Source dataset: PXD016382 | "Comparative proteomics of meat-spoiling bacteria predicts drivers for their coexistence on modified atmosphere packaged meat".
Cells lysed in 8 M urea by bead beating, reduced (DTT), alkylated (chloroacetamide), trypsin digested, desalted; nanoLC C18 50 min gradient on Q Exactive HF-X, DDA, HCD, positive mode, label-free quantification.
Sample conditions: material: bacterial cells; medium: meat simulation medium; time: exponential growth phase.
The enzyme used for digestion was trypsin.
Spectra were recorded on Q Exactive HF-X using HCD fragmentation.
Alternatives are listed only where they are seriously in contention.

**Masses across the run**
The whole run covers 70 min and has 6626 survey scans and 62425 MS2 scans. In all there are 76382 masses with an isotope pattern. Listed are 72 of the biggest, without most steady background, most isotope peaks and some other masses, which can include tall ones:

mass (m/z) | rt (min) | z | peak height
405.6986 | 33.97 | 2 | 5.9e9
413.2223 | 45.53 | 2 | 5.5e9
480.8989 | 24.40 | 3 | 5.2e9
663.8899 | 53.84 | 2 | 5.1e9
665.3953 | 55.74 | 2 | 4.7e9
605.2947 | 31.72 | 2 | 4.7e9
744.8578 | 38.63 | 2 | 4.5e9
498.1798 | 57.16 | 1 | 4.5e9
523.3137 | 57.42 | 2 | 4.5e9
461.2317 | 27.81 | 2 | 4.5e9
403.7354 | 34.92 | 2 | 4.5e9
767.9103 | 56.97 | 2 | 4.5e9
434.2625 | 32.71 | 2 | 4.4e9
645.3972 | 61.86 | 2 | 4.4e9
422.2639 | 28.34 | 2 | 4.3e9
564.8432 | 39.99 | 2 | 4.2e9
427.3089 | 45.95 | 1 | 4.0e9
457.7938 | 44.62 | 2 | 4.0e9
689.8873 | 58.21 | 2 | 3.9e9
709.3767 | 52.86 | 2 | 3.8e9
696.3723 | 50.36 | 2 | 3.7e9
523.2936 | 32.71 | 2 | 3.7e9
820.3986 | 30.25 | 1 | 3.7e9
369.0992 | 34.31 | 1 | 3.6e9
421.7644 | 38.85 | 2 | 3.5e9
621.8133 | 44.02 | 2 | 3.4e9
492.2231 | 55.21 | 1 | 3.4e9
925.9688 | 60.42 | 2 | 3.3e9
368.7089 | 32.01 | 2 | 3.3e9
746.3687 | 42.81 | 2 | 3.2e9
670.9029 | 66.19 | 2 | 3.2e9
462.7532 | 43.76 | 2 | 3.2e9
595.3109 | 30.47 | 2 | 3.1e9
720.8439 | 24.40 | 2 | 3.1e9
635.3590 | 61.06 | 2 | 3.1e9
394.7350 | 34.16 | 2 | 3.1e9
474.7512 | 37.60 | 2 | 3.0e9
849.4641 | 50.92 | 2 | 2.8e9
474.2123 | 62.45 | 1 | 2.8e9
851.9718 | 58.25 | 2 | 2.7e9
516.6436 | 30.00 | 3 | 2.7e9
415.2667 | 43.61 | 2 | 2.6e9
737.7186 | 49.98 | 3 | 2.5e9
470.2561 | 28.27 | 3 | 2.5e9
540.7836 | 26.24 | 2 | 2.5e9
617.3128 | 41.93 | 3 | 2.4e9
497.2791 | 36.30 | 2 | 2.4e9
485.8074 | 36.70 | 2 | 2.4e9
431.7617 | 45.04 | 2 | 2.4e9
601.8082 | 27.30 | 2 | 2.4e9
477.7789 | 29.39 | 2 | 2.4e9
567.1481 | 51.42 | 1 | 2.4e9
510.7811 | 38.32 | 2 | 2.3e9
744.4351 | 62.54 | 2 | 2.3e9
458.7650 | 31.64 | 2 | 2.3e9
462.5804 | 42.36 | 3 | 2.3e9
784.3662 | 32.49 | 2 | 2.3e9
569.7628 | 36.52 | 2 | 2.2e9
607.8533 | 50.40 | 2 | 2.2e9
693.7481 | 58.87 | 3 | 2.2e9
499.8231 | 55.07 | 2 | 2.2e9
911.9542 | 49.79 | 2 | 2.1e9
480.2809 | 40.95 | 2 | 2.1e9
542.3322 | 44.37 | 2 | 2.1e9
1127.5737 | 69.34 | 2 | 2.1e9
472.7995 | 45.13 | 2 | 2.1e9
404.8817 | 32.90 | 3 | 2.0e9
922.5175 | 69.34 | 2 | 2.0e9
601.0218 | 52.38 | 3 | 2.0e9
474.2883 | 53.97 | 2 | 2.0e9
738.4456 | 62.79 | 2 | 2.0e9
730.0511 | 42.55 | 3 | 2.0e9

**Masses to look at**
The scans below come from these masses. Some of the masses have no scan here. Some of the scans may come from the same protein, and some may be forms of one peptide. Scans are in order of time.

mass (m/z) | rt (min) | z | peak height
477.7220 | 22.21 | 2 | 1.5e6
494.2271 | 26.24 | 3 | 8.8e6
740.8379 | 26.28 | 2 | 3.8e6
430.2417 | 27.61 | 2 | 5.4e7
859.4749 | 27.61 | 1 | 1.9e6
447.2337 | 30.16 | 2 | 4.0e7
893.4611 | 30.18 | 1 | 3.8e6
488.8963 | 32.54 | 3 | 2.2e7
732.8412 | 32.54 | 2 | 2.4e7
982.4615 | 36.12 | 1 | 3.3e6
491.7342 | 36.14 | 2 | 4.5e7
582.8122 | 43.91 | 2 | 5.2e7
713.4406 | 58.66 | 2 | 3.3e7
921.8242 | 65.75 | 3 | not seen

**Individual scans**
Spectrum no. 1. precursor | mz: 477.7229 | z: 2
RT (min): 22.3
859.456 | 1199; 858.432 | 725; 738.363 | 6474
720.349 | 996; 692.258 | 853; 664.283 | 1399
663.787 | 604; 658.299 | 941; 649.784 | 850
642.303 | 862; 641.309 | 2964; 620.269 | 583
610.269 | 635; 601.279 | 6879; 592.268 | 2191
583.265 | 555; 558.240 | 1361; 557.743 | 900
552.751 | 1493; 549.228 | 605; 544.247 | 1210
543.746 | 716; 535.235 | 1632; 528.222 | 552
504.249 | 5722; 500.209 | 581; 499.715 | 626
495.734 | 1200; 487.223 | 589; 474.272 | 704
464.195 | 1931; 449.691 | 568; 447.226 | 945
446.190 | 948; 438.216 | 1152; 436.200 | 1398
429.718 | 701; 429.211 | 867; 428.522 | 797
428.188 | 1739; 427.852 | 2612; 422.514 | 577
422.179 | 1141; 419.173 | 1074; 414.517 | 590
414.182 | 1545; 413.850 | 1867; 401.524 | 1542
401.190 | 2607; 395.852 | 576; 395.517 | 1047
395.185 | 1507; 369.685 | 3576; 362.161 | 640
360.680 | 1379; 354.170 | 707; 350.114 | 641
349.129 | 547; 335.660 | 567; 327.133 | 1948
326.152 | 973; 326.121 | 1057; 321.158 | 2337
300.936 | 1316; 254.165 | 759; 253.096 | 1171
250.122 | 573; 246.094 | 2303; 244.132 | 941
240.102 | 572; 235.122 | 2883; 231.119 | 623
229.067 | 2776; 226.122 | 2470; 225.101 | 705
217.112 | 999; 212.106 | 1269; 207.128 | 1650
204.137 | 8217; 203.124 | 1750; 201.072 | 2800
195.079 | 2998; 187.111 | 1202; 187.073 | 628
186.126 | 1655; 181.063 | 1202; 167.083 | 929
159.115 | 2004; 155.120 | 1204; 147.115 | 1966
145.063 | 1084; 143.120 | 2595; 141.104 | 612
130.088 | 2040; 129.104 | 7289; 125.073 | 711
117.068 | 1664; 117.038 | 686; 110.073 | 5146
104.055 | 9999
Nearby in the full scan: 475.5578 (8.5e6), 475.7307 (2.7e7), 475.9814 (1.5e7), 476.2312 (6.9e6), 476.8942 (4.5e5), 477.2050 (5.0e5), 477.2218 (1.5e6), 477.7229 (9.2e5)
Top hit: unassigned

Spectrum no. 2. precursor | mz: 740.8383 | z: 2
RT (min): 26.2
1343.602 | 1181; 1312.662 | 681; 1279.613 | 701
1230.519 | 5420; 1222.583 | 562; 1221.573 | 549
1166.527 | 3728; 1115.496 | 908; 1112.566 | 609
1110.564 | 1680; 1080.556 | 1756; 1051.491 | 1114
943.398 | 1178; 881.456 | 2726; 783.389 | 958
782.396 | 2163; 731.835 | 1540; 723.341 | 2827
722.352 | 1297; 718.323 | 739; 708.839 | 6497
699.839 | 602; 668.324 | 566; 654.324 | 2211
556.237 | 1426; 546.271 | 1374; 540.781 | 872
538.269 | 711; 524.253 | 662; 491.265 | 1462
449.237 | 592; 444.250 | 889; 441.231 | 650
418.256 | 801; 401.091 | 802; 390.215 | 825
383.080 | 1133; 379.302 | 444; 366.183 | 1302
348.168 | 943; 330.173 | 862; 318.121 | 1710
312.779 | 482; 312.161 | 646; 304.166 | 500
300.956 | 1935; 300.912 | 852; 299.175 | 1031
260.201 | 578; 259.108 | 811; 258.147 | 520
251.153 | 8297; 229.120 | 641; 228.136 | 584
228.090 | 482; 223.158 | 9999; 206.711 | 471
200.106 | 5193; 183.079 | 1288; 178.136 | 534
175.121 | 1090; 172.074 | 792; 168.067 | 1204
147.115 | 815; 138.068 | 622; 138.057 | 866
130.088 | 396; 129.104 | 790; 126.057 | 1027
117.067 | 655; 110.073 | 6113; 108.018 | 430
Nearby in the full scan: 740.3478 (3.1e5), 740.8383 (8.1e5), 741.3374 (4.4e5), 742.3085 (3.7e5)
Top hit: HIDTAQSYM(+15.99)NER
Confidence: firm, 99%
Fragment matches: 110.073 H immonium; 175.121 y1; 223.158 a2; 251.153 b2; 304.166 y2; 312.161 int IDT-H2O; 330.173 int IDT; 348.168 b3-H2O; 366.183 b3; 538.269 b5; 708.839 p-CH4SO++; 731.835 p-H2O++; 943.398 y7; 1051.491 y9-CH4SO; 1115.496 y9; 1166.527 y10-CH4SO; 1230.519 y10; 1279.613 y11-CH4SO; 1343.602 y11

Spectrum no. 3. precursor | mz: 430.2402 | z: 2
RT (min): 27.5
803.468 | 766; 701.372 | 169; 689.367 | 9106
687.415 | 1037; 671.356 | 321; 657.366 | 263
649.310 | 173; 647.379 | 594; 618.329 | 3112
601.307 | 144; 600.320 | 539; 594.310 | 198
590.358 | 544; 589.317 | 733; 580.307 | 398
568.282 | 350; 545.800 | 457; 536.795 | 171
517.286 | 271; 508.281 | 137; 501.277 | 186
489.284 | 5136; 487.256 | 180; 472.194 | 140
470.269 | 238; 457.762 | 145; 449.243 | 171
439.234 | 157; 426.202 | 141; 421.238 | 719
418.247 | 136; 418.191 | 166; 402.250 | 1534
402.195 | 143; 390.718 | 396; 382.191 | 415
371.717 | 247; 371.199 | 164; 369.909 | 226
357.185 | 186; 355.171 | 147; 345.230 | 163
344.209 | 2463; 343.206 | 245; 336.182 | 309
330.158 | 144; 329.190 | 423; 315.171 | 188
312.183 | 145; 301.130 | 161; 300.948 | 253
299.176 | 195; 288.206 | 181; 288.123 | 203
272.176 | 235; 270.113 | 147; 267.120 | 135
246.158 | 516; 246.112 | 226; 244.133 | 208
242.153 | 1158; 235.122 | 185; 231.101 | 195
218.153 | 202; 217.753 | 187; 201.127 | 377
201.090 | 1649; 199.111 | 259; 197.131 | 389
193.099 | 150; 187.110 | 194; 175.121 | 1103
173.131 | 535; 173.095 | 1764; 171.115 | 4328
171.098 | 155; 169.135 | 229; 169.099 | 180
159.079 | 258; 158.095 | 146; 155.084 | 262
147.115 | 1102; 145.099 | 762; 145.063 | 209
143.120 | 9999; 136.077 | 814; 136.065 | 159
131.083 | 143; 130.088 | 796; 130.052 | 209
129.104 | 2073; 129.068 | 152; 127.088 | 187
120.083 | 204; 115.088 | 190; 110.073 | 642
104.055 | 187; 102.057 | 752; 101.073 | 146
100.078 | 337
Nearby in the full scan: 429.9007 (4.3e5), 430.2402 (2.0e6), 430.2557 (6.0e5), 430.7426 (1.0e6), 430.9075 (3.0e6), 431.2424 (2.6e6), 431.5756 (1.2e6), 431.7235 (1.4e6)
Top hit: GIAESGVAR
Confidence: firm, 99%
Fragment matches: 102.057 E immonium; 143.120 a2; 145.063 int SG; 158.095 y1-NH3; 171.115 b2; 173.095 int AE-CO; 175.121 y1; 201.090 int AE; 242.153 b3; 244.133 int SGV; 246.158 y2; 270.113 int AES-H2O; 288.123 int AES; 315.171 int SGVA; 336.182 y7-H2O++; 345.230 y3; 371.199 b4; 402.250 y4; 421.238 p-H2O++; 489.284 y5; 600.320 y6-H2O; 601.307 y6-NH3; 618.329 y6; 671.356 y7-H2O; 689.367 y7

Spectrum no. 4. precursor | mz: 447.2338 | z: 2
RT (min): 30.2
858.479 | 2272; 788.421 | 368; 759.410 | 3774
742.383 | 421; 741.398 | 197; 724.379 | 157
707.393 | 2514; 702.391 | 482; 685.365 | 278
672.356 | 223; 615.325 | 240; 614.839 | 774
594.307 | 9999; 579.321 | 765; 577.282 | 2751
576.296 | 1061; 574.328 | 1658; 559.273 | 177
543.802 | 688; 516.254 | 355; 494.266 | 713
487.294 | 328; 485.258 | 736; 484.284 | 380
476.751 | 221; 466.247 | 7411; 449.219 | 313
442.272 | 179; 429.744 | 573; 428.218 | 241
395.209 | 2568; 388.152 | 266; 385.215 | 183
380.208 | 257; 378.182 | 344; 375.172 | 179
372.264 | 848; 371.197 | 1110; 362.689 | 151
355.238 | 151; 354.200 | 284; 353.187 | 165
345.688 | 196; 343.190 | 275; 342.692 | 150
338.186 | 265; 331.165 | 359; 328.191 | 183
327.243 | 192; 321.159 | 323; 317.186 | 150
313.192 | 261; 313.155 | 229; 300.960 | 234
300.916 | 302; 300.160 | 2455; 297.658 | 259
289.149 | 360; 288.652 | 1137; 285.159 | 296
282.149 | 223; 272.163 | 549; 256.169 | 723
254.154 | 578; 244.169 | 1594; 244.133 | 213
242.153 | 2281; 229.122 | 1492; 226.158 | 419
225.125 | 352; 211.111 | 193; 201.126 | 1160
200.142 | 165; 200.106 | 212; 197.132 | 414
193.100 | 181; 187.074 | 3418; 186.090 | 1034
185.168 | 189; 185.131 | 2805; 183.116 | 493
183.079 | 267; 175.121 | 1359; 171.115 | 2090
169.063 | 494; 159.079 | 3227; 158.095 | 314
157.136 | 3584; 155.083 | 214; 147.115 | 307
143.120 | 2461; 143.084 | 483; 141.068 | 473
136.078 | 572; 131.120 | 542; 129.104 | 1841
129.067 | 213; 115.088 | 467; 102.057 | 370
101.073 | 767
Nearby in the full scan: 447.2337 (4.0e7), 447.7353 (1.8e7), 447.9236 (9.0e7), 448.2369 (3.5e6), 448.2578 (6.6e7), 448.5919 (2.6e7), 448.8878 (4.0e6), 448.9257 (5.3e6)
Top hit: DAIQAGYR
Confidence: firm, 99%
Fragment matches: 101.073 Q immonium; 129.067 int AG; 136.078 Y immonium; 158.095 y1-NH3; 159.079 a2; 169.063 b2-H2O; 175.121 y1; 187.074 b2; 200.106 int QA; 242.153 int IQ; 272.163 a3; 282.149 b3-H2O; 297.658 y5++; 300.160 b3; 313.192 int AIQ; 321.159 y2-NH3; 338.186 y2; 345.688 y6-NH3++; 354.200 y6++; 378.182 y3-NH3; 395.209 y3; 428.218 b4; 449.219 y4-NH3; 466.247 y4; 577.282 y5-NH3; 594.307 y5; 707.393 y6
Likely co-fragmented peptide: IAAVEVGQSDKPK/3 at m/z 447.92, with 147.115 y1; 185.131 b2; 244.169 y2; 256.169 b3; 355.238 b4; 372.264 y3; 484.284 b5; 487.294 y4; 574.328 y5; 702.391 y6; 759.410 y7; 858.479 y8

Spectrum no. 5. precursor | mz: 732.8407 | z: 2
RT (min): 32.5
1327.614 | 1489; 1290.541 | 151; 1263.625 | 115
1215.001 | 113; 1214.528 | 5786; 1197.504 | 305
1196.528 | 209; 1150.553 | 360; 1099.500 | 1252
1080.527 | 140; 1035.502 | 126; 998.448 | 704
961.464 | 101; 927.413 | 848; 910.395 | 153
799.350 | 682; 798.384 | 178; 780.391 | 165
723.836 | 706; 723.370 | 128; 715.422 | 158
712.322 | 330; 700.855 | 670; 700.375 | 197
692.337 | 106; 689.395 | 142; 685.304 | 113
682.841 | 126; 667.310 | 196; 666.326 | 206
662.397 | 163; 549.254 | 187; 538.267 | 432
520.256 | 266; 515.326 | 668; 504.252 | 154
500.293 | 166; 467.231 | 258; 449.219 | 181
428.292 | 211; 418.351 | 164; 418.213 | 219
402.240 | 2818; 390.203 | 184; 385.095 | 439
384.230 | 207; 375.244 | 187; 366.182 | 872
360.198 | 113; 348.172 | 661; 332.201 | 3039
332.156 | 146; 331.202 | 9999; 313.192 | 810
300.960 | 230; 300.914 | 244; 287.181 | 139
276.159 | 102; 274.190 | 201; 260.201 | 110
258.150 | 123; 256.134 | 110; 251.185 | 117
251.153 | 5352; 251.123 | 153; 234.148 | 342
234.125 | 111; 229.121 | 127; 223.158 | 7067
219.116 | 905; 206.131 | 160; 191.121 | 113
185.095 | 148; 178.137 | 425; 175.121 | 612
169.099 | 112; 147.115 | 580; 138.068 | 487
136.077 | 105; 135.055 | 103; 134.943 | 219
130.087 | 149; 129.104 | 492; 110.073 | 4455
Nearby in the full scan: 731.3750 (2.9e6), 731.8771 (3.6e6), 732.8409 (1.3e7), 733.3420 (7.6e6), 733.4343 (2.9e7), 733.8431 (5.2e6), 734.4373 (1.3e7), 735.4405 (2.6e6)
Compared with scan 2, the neutral mass is about 16.00 Da lighter. Shared peaks include that scan's b2, b3, b5 and y1. Shifted by that mass: scan 2's y7 to 927.413, y9 to 1099.500, y10 to 1214.528, y11 to 1327.614.
Top hit: HIDTAQSYMNER
Confidence: firm, 99%
Fragment matches: 110.073 H immonium; 136.077 Y immonium; 175.121 y1; 223.158 a2; 229.121 int ID; 251.153 b2; 348.172 b3-H2O; 366.182 b3; 418.213 y3; 449.219 b4-H2O; 467.231 b4; 520.256 b5-H2O; 538.267 b5; 549.254 y4; 666.326 b6; 712.322 y5; 723.836 p-H2O++; 799.350 y6; 910.395 y7-NH3; 927.413 y7; 998.448 y8; 1099.500 y9; 1196.528 y10-H2O; 1197.504 y10-NH3; 1214.528 y10; 1327.614 y11

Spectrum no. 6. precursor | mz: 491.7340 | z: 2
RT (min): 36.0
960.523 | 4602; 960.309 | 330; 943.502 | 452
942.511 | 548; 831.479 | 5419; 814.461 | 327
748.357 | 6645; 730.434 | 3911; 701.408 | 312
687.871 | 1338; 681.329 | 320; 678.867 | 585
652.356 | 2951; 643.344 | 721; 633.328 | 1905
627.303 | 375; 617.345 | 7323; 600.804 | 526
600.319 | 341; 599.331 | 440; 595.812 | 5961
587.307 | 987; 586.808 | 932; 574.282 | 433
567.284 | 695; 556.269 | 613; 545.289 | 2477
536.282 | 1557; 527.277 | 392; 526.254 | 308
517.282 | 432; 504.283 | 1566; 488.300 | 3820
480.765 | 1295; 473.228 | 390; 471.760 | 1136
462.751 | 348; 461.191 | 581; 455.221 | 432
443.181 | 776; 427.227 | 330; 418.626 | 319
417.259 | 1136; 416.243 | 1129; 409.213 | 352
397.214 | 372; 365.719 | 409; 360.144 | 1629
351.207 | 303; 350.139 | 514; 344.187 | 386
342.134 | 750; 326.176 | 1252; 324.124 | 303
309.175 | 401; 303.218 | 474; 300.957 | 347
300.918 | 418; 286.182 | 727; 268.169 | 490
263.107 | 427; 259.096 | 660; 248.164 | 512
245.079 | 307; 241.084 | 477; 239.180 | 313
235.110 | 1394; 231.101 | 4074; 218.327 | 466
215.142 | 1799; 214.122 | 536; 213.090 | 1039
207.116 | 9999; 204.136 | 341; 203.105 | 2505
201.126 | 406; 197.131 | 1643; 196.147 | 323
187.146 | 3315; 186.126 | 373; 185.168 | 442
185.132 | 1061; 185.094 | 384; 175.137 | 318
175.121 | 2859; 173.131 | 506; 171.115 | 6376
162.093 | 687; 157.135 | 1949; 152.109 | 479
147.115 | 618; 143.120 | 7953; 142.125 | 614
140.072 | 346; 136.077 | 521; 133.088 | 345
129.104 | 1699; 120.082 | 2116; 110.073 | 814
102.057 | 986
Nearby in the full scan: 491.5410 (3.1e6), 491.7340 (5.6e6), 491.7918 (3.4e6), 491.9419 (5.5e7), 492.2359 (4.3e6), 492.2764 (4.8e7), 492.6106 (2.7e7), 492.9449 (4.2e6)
Top hit: SFDESIER
Confidence: good, 95%
Fragment matches: 102.057 E immonium; 120.082 F immonium; 175.121 y1; 207.116 a2; 235.110 b2; 350.139 b3; 504.283 y4; 633.328 y5; 748.357 y6
Likely co-fragmented peptide: VALTEETIEANKR/3 at m/z 491.94, with 171.115 b2; 303.218 y2; 417.259 y3; 488.300 y4; 617.345 y5; 730.434 y6; 831.479 y7; 960.523 y8

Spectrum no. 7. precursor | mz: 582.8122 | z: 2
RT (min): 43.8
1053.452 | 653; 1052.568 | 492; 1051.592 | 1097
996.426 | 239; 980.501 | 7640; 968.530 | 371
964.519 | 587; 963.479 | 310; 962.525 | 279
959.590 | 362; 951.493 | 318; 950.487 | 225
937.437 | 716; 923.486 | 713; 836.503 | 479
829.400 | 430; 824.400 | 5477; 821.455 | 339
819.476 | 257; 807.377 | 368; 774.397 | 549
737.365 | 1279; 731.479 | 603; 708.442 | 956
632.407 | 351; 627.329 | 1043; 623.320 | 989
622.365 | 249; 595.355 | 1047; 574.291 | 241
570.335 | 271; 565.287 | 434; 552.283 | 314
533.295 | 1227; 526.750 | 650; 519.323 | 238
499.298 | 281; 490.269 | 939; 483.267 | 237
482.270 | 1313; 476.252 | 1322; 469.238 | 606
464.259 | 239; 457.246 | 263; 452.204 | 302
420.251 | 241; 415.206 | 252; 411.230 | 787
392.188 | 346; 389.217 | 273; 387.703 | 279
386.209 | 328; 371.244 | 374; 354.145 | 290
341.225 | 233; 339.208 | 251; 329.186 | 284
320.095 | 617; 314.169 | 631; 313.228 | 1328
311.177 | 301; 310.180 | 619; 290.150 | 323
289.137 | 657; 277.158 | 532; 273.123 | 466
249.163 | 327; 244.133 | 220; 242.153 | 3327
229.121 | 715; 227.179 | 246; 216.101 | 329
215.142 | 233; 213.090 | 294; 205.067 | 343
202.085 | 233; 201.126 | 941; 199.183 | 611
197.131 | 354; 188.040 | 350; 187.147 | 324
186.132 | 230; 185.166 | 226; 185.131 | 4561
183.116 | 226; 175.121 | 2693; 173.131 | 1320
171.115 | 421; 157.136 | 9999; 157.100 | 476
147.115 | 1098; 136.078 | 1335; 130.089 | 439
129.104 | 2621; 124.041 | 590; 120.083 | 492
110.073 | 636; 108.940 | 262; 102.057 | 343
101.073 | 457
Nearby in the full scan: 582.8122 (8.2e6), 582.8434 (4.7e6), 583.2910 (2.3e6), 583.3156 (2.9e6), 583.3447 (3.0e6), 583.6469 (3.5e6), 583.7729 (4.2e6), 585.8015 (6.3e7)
Top hit: AIGVSNFSVDR
Confidence: firm, 99%
Fragment matches: 120.083 F immonium; 157.136 a2; 175.121 y1; 185.131 b2; 242.153 b3; 244.133 int GVS; 273.123 y2-NH3; 290.150 y2; 313.228 a4; 341.225 b4; 389.217 y3; 476.252 y4; 623.320 y5; 737.365 y6; 807.377 y7-NH3; 824.400 y7; 980.501 y9
Likely co-fragmented peptide: LAGSQLIATYK/2 at m/z 582.84, with 147.115 y1; 310.180 y2; 329.186 b4; 411.230 y3; 457.246 b5; 482.270 y4; 570.335 b6; 595.355 y5; 708.442 y6; 836.503 y7; 1051.592 y10

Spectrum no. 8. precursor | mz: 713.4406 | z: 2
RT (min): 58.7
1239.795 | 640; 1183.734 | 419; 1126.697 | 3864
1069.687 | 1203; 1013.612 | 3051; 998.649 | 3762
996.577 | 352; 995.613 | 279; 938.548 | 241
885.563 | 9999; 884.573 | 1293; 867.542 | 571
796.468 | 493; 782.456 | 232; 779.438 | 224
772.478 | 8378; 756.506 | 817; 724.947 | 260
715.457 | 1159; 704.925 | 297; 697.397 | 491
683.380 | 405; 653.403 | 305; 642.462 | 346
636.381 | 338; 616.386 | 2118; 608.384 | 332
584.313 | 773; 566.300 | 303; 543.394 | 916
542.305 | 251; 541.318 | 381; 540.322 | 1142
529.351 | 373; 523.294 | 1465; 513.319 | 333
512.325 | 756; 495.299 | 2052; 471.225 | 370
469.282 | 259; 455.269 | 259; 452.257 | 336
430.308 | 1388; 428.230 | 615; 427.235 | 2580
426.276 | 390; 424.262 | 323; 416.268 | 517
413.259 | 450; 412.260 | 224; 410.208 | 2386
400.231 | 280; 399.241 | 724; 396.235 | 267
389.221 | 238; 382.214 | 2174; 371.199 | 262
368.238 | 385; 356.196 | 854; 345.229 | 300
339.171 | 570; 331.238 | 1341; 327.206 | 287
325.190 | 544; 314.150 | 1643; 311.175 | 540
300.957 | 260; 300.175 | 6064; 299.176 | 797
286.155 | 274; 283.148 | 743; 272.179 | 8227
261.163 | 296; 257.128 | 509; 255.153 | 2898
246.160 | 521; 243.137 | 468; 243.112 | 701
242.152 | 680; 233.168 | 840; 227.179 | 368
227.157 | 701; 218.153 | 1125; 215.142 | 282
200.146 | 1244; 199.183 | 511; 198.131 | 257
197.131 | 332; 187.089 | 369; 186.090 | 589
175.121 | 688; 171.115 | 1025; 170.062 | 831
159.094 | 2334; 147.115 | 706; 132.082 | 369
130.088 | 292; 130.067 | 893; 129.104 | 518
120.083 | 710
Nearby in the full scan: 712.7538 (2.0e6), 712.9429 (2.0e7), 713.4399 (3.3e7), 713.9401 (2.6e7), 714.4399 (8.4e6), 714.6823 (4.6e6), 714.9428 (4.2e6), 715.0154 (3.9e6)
Top hit: WLIEQNVIVLAK
Confidence: good, 90%
Fragment matches: 129.104 y1-H2O; 130.088 y1-NH3; 147.115 y1; 159.094 W immonium; 218.153 y2; 272.179 a2; 300.175 b2; 327.206 int NVI; 331.238 y3; 371.199 int IEQ; 413.259 b3; 426.276 int NVIV; 430.308 y4; 455.269 int QNVI; 471.225 int EQNV; 542.305 b4; 543.394 y5; 642.462 y6; 704.925 p-NH3++; 756.506 y7; 867.542 y8-NH3; 884.573 y8; 996.577 y9-NH3; 1013.612 y9; 1126.697 y10; 1239.795 y11
Likely co-fragmented peptide: LGANAILGVSIAVAR/2 at m/z 712.94, with 171.115 b2; 175.121 y1; 242.152 b3; 246.160 y2; 345.229 y3; 356.196 b4; 416.268 y4; 427.235 b5; 529.351 y5; 540.322 b6; 616.386 y6; 653.403 b7; 715.457 y7; 772.478 y8; 885.563 y9; 998.649 y10; 1069.687 y11; 1183.734 y12

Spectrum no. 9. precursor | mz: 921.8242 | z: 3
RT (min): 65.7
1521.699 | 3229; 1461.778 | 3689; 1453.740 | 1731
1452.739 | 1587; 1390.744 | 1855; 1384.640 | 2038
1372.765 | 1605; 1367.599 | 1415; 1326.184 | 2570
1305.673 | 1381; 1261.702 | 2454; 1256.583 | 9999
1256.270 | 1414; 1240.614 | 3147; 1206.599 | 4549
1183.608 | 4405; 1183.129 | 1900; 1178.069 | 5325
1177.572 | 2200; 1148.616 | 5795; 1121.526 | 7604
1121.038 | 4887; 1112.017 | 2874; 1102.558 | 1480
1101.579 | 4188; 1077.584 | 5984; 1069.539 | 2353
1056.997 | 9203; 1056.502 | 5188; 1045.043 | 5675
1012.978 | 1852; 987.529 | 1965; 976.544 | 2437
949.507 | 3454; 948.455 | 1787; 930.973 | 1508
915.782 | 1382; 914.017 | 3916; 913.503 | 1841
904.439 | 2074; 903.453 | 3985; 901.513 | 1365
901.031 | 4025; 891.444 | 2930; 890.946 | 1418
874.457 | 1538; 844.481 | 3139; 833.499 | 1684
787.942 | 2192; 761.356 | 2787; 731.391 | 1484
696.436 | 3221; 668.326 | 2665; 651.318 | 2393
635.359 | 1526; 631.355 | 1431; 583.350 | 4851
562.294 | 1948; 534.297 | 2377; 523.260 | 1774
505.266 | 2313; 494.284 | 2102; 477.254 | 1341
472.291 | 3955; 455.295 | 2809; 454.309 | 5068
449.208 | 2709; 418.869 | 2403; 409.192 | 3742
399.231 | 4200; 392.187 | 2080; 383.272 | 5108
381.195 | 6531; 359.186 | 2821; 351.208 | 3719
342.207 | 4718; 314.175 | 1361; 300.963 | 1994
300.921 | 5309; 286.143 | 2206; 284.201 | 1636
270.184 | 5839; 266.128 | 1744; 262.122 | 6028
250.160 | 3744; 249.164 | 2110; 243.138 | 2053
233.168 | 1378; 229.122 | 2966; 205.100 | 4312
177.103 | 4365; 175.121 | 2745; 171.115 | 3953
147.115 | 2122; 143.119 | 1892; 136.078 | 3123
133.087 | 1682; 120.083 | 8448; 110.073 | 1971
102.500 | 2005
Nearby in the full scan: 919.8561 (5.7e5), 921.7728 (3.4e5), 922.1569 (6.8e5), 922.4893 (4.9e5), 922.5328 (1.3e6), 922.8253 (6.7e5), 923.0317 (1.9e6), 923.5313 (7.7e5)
Top hit: LGLDYIDLLLIHQPYNDVYGAW(+15.99)R
Confidence: fair, 70%
Fragment matches: 110.073 H immonium; 136.078 Y immonium; 143.119 a2; 171.115 b2; 175.121 y1; 284.201 b3; 359.186 y2-H2O; 399.231 b4; 534.297 a5; 562.294 b5; 668.326 y5; 761.356 y12++; 930.973 y15++; 987.529 y16++; 1045.043 y17++; 1101.579 y18++; 1183.129 y19++; 1256.583 y10; 1384.640 y11; 1521.699 y12

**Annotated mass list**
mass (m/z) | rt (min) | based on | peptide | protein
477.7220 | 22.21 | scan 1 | not assigned | -
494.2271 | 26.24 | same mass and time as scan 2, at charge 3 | HIDTAQSYM(+15.99)NER | Aldo/keto reductase (A0AAW9K415)
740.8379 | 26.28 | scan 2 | HIDTAQSYM(+15.99)NER | Aldo/keto reductase (A0AAW9K415)
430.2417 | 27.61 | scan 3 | GIAESGVAR | Aldo/keto reductase (A0AAW9K415)
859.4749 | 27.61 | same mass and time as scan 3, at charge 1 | GIAESGVAR | Aldo/keto reductase (A0AAW9K415)
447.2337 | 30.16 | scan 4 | DAIQAGYR | Aldo/keto reductase (A0AAW9K415)
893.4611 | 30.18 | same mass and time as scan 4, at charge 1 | DAIQAGYR | Aldo/keto reductase (A0AAW9K415)
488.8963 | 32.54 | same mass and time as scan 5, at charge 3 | HIDTAQSYMNER | Aldo/keto reductase (A0AAW9K415)
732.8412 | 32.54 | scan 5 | HIDTAQSYMNER | Aldo/keto reductase (A0AAW9K415)
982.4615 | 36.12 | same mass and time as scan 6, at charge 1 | SFDESIER | Aldo/keto reductase (A0AAW9K415)
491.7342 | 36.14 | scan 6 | SFDESIER | Aldo/keto reductase (A0AAW9K415)
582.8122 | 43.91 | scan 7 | AIGVSNFSVDR | Aldo/keto reductase (A0AAW9K415)
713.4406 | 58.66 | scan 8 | WLIEQNVIVLAK | Aldo/keto reductase (A0AAW9K415)
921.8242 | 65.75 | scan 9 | LGLDYIDLLLIHQPYNDVYGAW(+15.99)R (uncertain) | Aldo/keto reductase (A0AAW9K415), if the peptide is right

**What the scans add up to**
- Scans 2, 3, 4, 5, 6, 7 and 8: 6 peptides of Aldo/keto reductase (RAK27_09680, A0AAW9K415). These scans cover residues 33-52, 57-65, 87-94, 130-140 and 216-227 of its 283 residues. Scan 9 may belong here too.